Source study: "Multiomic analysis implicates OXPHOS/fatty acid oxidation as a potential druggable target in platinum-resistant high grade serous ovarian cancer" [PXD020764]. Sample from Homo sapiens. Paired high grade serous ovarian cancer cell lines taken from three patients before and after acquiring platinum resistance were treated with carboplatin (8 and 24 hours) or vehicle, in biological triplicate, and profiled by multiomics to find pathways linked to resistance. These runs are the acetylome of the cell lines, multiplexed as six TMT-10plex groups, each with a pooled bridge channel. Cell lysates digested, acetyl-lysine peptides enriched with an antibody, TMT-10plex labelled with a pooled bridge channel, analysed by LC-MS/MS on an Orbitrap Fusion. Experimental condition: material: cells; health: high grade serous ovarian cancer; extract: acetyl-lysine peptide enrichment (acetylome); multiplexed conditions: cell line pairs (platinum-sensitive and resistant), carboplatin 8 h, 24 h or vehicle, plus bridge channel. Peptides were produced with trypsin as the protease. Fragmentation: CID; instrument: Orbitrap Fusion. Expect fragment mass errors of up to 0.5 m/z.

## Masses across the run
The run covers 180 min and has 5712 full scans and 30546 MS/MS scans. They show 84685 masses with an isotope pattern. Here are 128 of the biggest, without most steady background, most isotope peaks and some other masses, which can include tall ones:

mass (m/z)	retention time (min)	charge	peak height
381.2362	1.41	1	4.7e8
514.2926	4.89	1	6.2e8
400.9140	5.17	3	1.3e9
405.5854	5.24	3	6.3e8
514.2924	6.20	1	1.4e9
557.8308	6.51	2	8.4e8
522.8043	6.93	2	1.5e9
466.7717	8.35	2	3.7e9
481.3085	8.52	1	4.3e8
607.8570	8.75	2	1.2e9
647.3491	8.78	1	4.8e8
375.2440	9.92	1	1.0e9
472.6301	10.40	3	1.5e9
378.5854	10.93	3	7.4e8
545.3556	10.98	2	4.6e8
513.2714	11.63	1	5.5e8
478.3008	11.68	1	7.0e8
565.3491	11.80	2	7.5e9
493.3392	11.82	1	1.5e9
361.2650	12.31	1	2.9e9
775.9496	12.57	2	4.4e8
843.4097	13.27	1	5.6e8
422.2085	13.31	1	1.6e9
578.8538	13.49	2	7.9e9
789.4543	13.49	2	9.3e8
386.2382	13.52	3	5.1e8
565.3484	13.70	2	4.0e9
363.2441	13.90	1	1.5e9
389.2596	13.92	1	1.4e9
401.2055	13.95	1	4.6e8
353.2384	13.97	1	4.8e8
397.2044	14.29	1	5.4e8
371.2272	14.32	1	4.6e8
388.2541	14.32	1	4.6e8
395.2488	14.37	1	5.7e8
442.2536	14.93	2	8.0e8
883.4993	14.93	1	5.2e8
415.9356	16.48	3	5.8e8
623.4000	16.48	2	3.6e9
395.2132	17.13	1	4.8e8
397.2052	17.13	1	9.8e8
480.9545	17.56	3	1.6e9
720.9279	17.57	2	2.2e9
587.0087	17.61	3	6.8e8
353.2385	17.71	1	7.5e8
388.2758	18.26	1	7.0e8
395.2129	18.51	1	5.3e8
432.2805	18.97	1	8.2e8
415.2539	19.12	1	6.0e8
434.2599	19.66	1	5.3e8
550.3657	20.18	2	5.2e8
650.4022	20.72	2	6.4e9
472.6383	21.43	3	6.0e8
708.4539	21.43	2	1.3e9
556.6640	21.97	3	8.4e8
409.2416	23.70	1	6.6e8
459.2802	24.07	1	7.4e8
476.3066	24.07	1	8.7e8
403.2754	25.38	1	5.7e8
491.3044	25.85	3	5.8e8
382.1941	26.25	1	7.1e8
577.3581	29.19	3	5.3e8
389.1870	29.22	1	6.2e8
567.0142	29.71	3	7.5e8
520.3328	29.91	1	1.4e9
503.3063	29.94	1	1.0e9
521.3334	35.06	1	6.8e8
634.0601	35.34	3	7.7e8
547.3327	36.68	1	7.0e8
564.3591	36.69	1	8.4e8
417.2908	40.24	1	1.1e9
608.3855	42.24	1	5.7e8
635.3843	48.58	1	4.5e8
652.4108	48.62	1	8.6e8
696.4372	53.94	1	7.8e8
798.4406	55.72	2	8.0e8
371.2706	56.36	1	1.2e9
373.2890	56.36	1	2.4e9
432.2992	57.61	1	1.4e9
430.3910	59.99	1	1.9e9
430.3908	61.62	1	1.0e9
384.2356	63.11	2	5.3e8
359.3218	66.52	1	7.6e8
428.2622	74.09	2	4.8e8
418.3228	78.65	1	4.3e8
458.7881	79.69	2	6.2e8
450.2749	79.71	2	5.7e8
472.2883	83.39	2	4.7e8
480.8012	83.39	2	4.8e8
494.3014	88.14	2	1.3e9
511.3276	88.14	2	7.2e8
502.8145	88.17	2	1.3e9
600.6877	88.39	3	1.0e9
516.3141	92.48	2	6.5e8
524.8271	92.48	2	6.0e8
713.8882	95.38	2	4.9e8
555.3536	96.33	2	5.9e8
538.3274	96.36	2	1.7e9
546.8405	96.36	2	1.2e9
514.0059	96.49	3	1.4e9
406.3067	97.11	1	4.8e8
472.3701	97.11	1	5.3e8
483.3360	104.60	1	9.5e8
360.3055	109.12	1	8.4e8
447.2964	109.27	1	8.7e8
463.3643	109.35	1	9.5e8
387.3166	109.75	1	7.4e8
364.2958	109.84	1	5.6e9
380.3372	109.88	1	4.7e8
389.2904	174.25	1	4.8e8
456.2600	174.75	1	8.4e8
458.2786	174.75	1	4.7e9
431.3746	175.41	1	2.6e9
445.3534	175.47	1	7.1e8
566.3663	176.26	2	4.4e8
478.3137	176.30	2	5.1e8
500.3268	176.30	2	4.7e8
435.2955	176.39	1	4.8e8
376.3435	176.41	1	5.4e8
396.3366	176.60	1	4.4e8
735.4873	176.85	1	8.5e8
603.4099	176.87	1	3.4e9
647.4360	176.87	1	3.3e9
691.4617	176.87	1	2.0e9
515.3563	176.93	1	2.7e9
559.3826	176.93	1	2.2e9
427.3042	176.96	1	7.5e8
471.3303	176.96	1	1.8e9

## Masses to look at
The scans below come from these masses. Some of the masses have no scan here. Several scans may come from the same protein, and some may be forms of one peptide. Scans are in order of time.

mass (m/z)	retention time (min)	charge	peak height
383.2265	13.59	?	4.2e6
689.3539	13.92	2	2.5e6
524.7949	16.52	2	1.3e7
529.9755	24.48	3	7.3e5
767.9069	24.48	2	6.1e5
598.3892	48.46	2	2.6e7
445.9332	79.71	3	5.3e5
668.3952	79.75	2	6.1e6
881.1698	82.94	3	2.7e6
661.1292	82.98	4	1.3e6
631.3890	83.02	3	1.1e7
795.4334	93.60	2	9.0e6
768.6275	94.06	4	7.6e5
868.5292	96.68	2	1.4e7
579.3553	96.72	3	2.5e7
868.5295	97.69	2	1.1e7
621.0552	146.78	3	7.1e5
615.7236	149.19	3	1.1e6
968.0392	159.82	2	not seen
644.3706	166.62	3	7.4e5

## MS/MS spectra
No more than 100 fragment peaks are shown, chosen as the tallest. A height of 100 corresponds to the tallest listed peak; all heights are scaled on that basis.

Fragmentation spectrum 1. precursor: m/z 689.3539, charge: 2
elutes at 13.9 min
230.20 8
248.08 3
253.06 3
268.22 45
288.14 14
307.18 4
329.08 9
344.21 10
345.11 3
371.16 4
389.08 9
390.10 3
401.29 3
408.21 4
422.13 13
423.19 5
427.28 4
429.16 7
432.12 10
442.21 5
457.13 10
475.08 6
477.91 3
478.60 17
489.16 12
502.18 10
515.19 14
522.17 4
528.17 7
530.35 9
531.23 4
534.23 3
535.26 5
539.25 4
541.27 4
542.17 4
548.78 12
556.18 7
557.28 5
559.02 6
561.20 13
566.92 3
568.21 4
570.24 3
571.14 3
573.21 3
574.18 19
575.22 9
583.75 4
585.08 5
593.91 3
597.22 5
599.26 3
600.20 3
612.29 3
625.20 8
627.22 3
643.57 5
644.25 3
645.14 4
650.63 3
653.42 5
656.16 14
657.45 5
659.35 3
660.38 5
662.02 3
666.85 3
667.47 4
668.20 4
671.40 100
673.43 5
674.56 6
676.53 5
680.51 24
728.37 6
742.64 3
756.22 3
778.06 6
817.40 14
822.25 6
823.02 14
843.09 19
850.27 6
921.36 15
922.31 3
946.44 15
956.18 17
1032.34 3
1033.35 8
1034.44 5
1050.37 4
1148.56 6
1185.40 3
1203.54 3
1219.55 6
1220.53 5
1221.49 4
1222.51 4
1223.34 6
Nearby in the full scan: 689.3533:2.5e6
Peak annotations:
432.12: y3
561.20: y4
850.27: y6
921.36: y7
344.21: b1
457.13: b2
817.40: b5
946.44: b6
1033.35: b7
1203.54: b8
671.40: b4-NH3
429.16: a2
660.38: a4
680.51: precursor-H2O++
922.31: y7 13C
Proposed peptide: [+229.1629]-NLAC[+57.0215]EESK[+42.0106]R, almost certain
Source protein: Structural maintenance of chromosomes protein 2 (SMC2, O95347)

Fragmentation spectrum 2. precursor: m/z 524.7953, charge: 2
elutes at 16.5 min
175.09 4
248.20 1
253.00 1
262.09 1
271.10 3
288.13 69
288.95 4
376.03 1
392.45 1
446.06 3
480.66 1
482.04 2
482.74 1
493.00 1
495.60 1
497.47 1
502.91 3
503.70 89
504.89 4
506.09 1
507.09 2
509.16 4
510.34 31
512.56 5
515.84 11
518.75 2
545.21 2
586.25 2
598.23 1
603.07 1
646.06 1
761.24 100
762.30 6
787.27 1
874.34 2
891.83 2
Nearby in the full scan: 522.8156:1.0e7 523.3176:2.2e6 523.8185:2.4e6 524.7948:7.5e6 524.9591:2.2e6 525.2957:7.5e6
Peak annotations:
175.09: y1
288.13: y2
446.06: b2
761.24: b5
874.34: b6
271.10: y2-NH3
515.84: precursor-H2O++
762.30: b5 13C
Proposed peptide: [+229.1629]-SEVTDLR, about even
Source protein: Keratin, type I cytoskeletal 19 (KRT19, P08727) (or a close relative), if the peptide is right

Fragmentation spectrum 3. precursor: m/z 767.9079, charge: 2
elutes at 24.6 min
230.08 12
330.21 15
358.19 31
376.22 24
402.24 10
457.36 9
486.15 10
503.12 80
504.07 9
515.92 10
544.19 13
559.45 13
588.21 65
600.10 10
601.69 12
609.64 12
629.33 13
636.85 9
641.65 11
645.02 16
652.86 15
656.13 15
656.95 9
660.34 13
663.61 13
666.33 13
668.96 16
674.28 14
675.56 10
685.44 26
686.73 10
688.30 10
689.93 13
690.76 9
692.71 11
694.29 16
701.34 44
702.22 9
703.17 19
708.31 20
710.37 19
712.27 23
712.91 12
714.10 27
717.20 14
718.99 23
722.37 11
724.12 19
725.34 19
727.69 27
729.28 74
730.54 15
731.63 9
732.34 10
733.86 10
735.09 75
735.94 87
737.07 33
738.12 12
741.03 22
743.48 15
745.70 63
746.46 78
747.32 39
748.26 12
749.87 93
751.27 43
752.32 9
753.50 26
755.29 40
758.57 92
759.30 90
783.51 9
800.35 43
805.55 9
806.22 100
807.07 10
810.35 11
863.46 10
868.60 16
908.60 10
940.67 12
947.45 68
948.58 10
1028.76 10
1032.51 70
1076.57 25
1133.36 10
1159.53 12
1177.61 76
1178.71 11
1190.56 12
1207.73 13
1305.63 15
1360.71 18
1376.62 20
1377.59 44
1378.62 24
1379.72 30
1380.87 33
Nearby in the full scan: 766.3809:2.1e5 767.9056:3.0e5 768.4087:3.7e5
Peak annotations:
402.24: y3
503.12: y4
729.28: y6
800.35: y7
947.45: y8
1076.57: y9
1177.61: y10
358.19: b1
588.21: b3
735.09: b4
806.22: b5
1032.51: b7
1133.36: b8
1190.56: b9
1360.71: b10
486.15: y4-NH3
712.27: y6-NH3
1159.53: y10-H2O
717.20: b4-H2O
330.21: a1
758.57: precursor-H2O++
504.07: y4 13C
807.07: b5 13C
948.58: y8 13C
1178.71: y10 13C
Proposed peptide: [+229.1629]-QTEFAPETGK[+42.0106]R, almost certain
Source protein: ARL14 effector protein (ARL14EP, Q8N8R7)

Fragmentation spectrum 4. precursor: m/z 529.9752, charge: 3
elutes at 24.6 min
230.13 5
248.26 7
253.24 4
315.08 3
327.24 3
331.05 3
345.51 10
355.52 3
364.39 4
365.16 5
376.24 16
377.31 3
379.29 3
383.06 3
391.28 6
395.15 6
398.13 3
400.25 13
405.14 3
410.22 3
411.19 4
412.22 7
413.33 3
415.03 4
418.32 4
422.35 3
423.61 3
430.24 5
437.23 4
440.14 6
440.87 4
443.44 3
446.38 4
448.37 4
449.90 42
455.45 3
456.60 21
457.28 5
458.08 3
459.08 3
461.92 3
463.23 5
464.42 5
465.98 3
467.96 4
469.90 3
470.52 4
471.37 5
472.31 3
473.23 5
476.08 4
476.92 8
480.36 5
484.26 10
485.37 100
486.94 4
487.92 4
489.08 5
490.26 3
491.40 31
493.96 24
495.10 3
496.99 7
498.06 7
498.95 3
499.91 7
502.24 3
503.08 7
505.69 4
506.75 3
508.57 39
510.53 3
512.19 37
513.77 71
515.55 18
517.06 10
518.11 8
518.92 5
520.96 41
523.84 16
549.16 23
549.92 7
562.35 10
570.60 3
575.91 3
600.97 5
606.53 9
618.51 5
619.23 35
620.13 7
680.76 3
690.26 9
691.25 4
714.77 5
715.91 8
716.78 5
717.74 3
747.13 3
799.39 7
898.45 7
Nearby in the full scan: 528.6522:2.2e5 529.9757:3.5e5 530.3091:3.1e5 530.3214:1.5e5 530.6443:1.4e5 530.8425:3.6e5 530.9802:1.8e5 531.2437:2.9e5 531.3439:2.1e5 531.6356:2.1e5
Peak annotations:
376.24: y1
491.40: y2
562.35: y3
619.23: y4
690.26: y5
515.55: y8++
799.39: b6
400.25: b6++
898.45: b7
449.90: b7++
485.37: b8++
513.77: b9++
549.16: b10++
377.31: y1 13C
620.13: y4 13C
691.25: y5 13C
Proposed peptide: [+229.1629]-AAGEK[+42.0106]AVAGADK[+229.1629], almost certain
Source protein: ETS domain-containing transcription factor ERF (ERF, P50548)

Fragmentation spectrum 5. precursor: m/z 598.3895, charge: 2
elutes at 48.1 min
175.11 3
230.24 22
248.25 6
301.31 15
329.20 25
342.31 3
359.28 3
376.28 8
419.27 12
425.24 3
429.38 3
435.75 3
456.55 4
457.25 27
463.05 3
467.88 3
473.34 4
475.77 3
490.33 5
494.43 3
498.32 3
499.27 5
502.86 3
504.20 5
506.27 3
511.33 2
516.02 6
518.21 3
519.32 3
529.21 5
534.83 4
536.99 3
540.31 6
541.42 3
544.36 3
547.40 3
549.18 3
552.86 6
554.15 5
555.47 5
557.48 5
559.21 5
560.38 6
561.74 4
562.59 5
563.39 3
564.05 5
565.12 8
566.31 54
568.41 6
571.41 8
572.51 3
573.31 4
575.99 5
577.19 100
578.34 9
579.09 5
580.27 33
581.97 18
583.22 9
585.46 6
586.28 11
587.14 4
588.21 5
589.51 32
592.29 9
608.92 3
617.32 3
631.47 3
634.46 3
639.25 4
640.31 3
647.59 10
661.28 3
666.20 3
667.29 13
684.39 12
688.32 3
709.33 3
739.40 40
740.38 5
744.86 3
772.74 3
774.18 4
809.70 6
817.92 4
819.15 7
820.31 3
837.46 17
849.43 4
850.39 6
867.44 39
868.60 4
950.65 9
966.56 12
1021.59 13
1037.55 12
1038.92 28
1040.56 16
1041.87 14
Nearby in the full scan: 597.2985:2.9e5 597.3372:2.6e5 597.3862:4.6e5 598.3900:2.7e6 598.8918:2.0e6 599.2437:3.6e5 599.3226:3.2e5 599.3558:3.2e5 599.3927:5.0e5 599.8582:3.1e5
Peak annotations:
175.11: y1
359.28: y3
529.21: y4
739.40: y6
867.44: y7
329.20: b1
457.25: b2
667.29: b4
837.46: b5
419.27: b5++
950.65: b6
1021.59: b7
301.31: a1
589.51: precursor-H2O++
740.38: y6 13C
868.60: y7 13C
Proposed peptide: [+229.1629]-VQPIK[+42.0106]LAR, almost certain
Source protein: Small ribosomal subunit protein eS28 (RPS28, P62857)

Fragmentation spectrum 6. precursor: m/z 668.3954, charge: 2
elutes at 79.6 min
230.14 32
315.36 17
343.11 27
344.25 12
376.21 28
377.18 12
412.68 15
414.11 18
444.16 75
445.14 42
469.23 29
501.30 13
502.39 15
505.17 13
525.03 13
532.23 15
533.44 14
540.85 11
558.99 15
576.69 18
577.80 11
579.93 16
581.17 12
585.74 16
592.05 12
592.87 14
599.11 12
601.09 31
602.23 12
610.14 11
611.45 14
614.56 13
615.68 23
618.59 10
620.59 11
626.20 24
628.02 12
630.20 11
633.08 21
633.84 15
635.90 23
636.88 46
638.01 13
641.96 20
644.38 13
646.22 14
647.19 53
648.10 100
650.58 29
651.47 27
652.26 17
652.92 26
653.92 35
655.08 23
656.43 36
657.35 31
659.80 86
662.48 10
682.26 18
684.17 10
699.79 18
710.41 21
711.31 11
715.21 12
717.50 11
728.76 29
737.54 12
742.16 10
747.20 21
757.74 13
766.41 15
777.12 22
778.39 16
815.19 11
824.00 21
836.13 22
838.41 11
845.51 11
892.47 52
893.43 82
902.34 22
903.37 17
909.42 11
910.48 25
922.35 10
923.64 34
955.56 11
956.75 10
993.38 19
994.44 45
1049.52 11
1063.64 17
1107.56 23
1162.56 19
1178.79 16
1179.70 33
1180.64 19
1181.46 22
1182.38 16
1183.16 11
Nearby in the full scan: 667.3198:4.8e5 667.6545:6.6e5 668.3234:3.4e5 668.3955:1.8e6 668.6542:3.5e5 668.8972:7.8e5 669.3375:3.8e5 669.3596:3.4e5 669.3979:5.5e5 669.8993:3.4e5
Peak annotations:
444.16: y3
922.35: y7
993.38: y8
343.11: b1
414.11: b2
501.30: b3
892.47: b6
646.22: b4-H2O
Proposed peptide: [+229.1629]-LASYLDK[+42.0106]VR, highly likely
Source protein: Keratin, type I cytoskeletal 19 (KRT19, P08727) (or a close relative)

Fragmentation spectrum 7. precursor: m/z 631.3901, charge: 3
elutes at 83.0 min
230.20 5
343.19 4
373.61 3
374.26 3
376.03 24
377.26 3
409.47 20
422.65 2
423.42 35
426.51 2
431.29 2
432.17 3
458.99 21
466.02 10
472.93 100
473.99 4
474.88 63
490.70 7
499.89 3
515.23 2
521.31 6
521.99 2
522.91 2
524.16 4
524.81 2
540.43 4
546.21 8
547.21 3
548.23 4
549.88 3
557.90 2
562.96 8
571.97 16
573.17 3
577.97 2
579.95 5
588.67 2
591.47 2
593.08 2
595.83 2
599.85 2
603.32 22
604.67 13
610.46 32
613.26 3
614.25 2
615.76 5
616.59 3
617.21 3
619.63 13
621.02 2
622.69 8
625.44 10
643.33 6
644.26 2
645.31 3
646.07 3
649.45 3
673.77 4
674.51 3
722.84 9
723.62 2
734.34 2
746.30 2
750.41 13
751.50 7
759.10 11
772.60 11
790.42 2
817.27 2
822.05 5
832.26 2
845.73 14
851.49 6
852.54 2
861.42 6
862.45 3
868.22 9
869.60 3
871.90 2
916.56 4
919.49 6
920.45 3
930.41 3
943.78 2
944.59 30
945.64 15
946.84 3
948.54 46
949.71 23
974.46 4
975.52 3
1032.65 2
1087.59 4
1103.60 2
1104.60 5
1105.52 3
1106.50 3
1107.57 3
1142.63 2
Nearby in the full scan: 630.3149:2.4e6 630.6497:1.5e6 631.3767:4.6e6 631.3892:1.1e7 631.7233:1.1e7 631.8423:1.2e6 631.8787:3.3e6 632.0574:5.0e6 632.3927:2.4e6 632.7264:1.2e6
Peak annotations:
603.32: y3
750.41: y4
851.49: y5
948.54: y6
474.88: y6++
423.42: b5++
944.59: b6
472.93: b6++
521.31: b7++
1142.63: b8
571.97: b8++
645.31: b9++
759.10: b11++
562.96: b8-H2O++
625.44: precursor-H2O+++
751.50: y4 13C
852.54: y5 13C
945.64: b6 13C
949.71: y6 13C
Proposed peptide: [+229.1629]-RFVNVVPTFGK[+42.0106]K[+229.1629], almost certain
Source protein: Ubiquitin-like FUBI-ribosomal protein eS30 fusion protein (FAU, P62861)

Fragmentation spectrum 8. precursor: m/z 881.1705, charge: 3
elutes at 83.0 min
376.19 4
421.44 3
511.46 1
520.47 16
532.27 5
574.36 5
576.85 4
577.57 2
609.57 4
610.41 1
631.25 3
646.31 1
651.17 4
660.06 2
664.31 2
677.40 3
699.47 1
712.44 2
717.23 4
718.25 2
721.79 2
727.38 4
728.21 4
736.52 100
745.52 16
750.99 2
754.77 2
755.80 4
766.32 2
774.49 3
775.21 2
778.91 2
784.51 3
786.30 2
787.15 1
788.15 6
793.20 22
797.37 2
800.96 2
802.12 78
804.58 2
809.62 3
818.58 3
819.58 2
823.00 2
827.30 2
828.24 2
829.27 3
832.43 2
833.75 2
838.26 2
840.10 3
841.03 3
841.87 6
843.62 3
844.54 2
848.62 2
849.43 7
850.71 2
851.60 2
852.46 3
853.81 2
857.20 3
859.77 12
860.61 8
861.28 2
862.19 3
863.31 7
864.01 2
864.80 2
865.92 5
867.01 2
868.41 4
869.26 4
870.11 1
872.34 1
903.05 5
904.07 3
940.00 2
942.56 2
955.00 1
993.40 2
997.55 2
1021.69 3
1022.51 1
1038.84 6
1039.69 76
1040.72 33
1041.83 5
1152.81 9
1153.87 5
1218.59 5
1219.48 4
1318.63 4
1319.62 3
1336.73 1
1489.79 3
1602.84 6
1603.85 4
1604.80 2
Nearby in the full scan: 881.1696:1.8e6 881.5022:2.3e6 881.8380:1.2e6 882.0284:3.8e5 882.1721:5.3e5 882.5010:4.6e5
Peak annotations:
1039.69: y8
520.47: y8++
1152.81: y9
576.85: y9++
712.44: y11++
646.31: b5
818.58: b7
1218.59: b12
1489.79: b14
745.52: b14++
1602.84: b15
802.12: b15++
1021.69: y8-H2O
736.52: b14-H2O++
793.20: b15-H2O++
1022.51: y8-H2O 13C
1040.72: y8 13C
1153.87: y9 13C
1219.48: b12 13C
1603.85: b15 13C
Proposed peptide: [+229.1629]-SSGNAATSGNAATK[+42.0106]IPTPIVGVK[+229.1629], almost certain
Source protein: Poly(A) polymerase alpha (PAPOLA, P51003)

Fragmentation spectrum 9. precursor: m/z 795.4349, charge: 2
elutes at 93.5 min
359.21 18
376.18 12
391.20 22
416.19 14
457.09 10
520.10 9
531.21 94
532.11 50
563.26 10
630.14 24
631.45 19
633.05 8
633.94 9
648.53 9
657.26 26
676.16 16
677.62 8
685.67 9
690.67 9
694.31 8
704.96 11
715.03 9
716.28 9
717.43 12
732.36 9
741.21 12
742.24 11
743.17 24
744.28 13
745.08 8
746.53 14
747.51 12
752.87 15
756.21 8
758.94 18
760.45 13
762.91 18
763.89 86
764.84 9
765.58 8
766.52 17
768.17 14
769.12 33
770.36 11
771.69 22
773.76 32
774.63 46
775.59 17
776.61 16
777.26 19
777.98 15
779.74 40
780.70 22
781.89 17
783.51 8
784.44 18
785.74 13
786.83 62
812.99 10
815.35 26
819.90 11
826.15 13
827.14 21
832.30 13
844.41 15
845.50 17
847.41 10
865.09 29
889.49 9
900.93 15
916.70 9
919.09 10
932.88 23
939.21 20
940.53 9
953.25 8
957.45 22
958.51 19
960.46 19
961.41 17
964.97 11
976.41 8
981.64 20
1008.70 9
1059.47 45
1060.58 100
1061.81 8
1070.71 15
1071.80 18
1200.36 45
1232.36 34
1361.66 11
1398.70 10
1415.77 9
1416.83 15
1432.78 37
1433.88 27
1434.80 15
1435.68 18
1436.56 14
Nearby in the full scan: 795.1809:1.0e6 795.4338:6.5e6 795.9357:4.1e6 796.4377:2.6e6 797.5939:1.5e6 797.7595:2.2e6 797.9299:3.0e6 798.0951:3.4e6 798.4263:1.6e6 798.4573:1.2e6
Peak annotations:
391.20: y3
520.10: y4
633.05: y5
847.41: y7
960.46: y8
1059.47: y9
359.21: b1
416.19: b2
531.21: b3
630.14: b4
743.17: b5
844.41: b6
957.45: b7
1070.71: b8
1415.77: b11
744.28: b5 13C
Proposed peptide: [+229.1629]-EGDVLTLLESER, almost certain
Source protein: Small ribosomal subunit protein eS28 (RPS28, P62857)

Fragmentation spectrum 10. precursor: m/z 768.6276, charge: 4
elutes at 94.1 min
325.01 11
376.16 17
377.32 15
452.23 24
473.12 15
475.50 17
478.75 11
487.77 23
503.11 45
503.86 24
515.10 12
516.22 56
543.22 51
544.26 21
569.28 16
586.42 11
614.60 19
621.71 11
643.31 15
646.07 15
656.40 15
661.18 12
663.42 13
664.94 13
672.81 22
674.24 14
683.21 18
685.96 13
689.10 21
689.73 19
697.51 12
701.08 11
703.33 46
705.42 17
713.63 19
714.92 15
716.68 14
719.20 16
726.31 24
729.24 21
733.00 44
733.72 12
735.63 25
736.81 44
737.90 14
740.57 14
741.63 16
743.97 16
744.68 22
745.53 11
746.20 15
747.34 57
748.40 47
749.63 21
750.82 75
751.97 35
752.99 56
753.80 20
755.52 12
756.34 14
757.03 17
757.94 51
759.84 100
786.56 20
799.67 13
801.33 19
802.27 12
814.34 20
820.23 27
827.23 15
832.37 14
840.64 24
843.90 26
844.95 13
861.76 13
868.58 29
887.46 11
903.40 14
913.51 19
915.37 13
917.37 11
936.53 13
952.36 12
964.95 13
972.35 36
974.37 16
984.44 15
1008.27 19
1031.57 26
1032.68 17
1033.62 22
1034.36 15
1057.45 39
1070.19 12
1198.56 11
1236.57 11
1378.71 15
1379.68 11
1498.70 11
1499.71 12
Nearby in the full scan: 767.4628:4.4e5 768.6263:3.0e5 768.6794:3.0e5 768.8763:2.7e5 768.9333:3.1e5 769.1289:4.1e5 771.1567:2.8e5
Peak annotations:
543.22: y5
1057.45: y10
759.84: y14++
719.20: b5
832.37: b6
903.40: b7
974.37: b8
1031.57: b9
516.22: b9++
814.34: b6-H2O
972.35: y19++ or b18++
544.26: y5 13C
1032.68: b9 13C
Proposed peptide: [+229.1629]-TEDSGLAAGPPEAAGENFAPC[+57.0215]SVAPGK[+42.0106]SL, highly likely
Source protein: FLYWCH family member 2 (FLYWCH2, Q96CP2)

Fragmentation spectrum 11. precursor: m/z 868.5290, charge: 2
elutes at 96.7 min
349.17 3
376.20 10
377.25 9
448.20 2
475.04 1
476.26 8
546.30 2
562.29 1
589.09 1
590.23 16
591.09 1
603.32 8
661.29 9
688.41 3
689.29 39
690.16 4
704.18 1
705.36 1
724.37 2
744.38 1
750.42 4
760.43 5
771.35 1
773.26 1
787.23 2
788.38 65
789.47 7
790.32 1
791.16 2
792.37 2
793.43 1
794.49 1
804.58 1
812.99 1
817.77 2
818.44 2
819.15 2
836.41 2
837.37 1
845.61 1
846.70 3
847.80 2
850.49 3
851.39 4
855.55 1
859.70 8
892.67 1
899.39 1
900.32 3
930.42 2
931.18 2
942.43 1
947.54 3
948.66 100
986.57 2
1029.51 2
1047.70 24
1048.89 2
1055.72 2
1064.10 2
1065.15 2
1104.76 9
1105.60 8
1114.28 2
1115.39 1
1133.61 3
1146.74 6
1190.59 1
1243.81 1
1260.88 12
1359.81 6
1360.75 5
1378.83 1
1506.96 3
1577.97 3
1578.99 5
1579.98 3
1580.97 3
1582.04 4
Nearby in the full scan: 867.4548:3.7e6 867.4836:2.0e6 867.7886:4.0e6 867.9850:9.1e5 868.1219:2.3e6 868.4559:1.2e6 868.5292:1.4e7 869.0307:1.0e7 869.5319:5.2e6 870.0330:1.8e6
Compared with scan 7, the neutral mass is about 156.11 Da lighter. Recurring here: that scan's y3, y4, y5 and y6. Shifted by that mass: scan 7's b6 to 788.38 (b5 here).
Peak annotations:
376.20: y1
546.30: y2
603.32: y3
750.42: y4
851.39: y5
948.66: y6
1047.70: y7
1146.74: y8
1260.88: y9
1359.81: y10
476.26: b2
590.23: b3
689.29: b4
788.38: b5
1133.61: b8
930.42: y6-H2O
349.17: a1
448.20: a2
661.29: a4
760.43: a5
859.70: precursor-H2O++
591.09: b3 13C
690.16: b4 13C
789.47: b5 13C
1048.89: y7 13C
Proposed peptide: [+229.1629]-FVNVVPTFGK[+42.0106]K[+229.1629], almost certain
Source protein: Ubiquitin-like FUBI-ribosomal protein eS30 fusion protein (FAU, P62861)

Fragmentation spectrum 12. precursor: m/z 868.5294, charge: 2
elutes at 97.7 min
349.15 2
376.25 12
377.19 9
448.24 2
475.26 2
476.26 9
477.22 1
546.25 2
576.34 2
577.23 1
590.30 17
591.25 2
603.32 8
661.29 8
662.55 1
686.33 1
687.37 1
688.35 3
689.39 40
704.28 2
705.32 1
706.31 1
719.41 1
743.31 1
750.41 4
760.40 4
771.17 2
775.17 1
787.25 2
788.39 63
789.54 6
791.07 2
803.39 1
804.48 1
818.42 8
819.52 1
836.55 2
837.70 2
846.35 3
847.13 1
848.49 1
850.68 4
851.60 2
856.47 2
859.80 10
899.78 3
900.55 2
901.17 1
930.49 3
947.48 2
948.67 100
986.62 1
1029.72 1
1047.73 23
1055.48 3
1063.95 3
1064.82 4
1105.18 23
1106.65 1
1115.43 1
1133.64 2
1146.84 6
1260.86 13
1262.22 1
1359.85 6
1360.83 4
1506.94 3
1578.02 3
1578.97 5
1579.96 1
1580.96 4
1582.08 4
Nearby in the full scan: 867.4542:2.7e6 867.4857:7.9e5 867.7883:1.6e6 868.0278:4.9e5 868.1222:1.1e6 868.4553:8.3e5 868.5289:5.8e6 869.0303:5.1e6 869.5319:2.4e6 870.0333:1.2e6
The same precursor as scan 11. Recurring here: scan 11's y2, y3, y4, y6, y7, y8, y9 and y10.
Peak annotations:
376.25: y1
546.25: y2
603.32: y3
750.41: y4
948.67: y6
1047.73: y7
1146.84: y8
1260.86: y9
1359.85: y10
476.26: b2
590.30: b3
689.39: b4
788.39: b5
1133.64: b8
930.49: y6-H2O
448.24: a2
661.29: a4
760.40: a5
859.80: precursor-H2O++
477.22: b2 13C
591.25: b3 13C
789.54: b5 13C
Proposed peptide: [+229.1629]-FVNVVPTFGK[+42.0106]K[+229.1629], almost certain
Source protein: Ubiquitin-like FUBI-ribosomal protein eS30 fusion protein (FAU, P62861)

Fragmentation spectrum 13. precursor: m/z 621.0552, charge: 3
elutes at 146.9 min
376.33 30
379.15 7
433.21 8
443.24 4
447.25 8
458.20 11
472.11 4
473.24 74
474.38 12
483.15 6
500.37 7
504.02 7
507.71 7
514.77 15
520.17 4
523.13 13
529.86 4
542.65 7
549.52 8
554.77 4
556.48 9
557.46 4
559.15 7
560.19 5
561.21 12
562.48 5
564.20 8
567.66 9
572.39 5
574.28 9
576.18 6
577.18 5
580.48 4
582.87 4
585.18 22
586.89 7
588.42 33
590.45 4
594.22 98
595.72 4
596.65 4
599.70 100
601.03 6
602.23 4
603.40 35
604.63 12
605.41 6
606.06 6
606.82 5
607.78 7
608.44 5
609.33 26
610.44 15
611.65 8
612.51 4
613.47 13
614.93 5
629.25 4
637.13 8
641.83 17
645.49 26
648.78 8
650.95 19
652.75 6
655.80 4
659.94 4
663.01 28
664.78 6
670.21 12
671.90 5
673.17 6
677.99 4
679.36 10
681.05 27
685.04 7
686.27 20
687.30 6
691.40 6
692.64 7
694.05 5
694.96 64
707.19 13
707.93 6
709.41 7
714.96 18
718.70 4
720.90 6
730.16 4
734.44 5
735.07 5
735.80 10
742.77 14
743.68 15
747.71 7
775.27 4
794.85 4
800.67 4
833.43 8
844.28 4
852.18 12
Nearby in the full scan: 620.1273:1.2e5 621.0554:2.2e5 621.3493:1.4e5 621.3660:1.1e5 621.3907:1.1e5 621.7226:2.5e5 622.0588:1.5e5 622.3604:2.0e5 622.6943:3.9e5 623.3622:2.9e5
Peak annotations:
376.33: y1
473.24: y2
572.39: y3
629.25: y4
686.27: y5
833.43: y6
443.24: b2
458.20: b6++
514.77: b7++
588.42: b8++
645.49: b10++
694.96: b11++
743.68: b12++
474.38: y2 13C
687.30: y5 13C
Proposed peptide: [+229.1629]-RGVLLM[+15.9949]LFGGVPK[+229.1629], almost certain
Source protein: DNA replication licensing factor MCM6 (MCM6, Q14566)

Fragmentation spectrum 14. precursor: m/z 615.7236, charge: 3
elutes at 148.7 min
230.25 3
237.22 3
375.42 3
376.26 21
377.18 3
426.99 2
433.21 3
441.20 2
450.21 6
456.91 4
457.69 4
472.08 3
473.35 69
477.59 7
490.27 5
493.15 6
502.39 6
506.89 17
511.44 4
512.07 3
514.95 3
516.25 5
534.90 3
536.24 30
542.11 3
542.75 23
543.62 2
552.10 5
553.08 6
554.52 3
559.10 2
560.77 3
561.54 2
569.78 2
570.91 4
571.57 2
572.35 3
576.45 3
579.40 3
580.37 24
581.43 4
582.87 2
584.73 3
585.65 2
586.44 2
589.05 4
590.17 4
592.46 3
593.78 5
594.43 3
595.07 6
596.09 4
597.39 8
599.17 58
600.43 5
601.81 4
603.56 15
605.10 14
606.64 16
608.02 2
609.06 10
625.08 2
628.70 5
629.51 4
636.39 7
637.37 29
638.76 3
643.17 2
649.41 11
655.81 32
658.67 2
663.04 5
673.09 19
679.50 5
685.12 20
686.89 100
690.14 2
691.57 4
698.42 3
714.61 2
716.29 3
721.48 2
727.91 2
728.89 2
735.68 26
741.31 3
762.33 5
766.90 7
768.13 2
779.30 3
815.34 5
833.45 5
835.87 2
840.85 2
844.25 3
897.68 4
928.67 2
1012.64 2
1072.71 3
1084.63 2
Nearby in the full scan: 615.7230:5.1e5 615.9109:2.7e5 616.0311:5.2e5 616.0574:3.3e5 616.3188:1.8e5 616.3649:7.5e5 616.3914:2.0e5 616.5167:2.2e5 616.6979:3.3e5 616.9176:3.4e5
Compared with scan 13, the neutral mass is about 15.99 Da lighter. The peaks in common include scan 13's y2. Moved by the same mass, divided by the ion's charge: scan 13's b7++ to 506.89, b12++ to 735.68.
Peak annotations:
473.35: y2
686.89: y5
542.75: b3
655.81: b4
506.89: b7++
609.06: b9++
735.68: b12++
376.26: b5-H2O++ or y1
543.62: b3 13C
Proposed peptide: [+229.1629]-RGVLLMLFGGVPK[+229.1629], almost certain
Source protein: DNA replication licensing factor MCM6 (MCM6, Q14566)

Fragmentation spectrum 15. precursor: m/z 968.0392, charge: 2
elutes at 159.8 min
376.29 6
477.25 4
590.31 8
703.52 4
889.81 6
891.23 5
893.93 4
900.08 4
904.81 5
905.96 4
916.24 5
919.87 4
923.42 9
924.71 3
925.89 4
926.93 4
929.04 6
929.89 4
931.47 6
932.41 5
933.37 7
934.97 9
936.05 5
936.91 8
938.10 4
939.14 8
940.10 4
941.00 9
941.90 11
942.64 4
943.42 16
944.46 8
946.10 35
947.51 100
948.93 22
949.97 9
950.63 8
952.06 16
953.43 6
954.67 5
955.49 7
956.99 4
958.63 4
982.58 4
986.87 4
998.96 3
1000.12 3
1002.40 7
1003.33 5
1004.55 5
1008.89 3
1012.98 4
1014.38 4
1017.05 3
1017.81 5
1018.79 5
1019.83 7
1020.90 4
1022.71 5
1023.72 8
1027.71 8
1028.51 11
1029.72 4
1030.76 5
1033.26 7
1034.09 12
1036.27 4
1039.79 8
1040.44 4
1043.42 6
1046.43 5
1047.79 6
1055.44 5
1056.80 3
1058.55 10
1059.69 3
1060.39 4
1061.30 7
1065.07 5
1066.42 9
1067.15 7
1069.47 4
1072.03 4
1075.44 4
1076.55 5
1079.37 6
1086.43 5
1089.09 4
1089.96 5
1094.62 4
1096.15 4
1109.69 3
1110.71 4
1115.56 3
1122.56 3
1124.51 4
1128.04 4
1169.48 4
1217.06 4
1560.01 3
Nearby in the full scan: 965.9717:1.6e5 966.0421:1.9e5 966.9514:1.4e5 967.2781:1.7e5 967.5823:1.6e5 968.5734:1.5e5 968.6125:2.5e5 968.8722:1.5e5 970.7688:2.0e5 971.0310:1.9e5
Peak annotations: -
Proposed peptide: no confident match

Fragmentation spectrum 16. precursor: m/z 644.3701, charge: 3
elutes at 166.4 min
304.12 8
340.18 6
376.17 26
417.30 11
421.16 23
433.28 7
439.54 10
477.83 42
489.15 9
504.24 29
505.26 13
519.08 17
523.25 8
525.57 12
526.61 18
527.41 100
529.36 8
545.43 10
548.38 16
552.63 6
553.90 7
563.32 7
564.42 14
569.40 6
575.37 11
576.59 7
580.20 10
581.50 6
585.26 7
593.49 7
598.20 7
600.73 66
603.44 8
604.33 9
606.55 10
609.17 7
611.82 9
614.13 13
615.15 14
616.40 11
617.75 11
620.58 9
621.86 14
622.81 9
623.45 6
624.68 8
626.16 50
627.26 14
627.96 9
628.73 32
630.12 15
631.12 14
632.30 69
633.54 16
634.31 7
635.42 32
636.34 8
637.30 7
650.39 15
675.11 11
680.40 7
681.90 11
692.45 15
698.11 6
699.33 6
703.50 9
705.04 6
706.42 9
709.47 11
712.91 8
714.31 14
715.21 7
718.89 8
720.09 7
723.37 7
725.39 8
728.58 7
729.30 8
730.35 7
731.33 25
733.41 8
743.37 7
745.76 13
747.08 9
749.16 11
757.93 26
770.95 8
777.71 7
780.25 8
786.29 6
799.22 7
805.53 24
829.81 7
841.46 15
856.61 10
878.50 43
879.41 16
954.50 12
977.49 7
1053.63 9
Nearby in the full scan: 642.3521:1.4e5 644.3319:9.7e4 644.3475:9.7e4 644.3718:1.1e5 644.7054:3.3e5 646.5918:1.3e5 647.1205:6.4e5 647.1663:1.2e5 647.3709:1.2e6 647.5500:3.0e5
Peak annotations:
304.12: y2
417.30: y3
504.24: y4
632.30: y5
731.33: y6
878.50: y7
977.49: y8
692.45: y12++
841.46: b6
954.50: b7
477.83: b7++
1053.63: b8
527.41: b8++
600.73: b9++
650.39: b10++
757.93: b12++
725.39: b5-NH3
505.26: y4 13C
879.41: y7 13C
Proposed peptide: [+229.1629]-GFNPPVLVFVQSIER, almost certain
Source protein: Probable ATP-dependent RNA helicase DDX52 (DDX52, Q9Y2R4)

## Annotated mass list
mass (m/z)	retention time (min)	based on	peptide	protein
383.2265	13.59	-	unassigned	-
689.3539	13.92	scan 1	[+229.1629]-NLAC[+57.0215]EESK[+42.0106]R	SMC2
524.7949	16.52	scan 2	[+229.1629]-SEVTDLR (uncertain)	KRT19 (or a close relative), if the peptide is right
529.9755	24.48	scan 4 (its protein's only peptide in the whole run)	[+229.1629]-AAGEK[+42.0106]AVAGADK[+229.1629]	ERF (rests on one peptide)
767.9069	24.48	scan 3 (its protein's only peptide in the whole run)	[+229.1629]-QTEFAPETGK[+42.0106]R	ARL14EP (rests on one peptide)
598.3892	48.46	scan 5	[+229.1629]-VQPIK[+42.0106]LAR	RPS28
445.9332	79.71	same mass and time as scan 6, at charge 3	[+229.1629]-LASYLDK[+42.0106]VR	KRT19 (or a close relative)
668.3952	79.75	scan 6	[+229.1629]-LASYLDK[+42.0106]VR	KRT19 (or a close relative)
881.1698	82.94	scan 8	[+229.1629]-SSGNAATSGNAATK[+42.0106]IPTPIVGVK[+229.1629]	PAPOLA
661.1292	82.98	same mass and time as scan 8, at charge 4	[+229.1629]-SSGNAATSGNAATK[+42.0106]IPTPIVGVK[+229.1629]	PAPOLA
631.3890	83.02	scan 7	[+229.1629]-RFVNVVPTFGK[+42.0106]K[+229.1629]	FAU
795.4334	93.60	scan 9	[+229.1629]-EGDVLTLLESER	RPS28
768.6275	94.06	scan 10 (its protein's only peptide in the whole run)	[+229.1629]-TEDSGLAAGPPEAAGENFAPC[+57.0215]SVAPGK[+42.0106]SL	FLYWCH2 (rests on one peptide)
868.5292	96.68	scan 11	[+229.1629]-FVNVVPTFGK[+42.0106]K[+229.1629]	FAU
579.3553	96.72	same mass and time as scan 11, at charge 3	[+229.1629]-FVNVVPTFGK[+42.0106]K[+229.1629]	FAU
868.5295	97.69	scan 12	[+229.1629]-FVNVVPTFGK[+42.0106]K[+229.1629]	FAU
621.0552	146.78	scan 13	[+229.1629]-RGVLLM[+15.9949]LFGGVPK[+229.1629]	MCM6
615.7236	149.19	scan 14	[+229.1629]-RGVLLMLFGGVPK[+229.1629]	MCM6
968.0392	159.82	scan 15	unassigned	-
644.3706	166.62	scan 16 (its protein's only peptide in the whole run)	[+229.1629]-GFNPPVLVFVQSIER	DDX52 (rests on one peptide)

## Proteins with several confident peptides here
- Scans 5 and 9: 2 peptides of Small ribosomal subunit protein eS28 (RPS28, P62857). These scans cover residues 6-13 and 52-63 of its 69 residues.
- Scans 7, 11 and 12: 2 peptides of Ubiquitin-like FUBI-ribosomal protein eS30 fusion protein (FAU, P62861). These scans cover residues 115-126 of its 133 residues.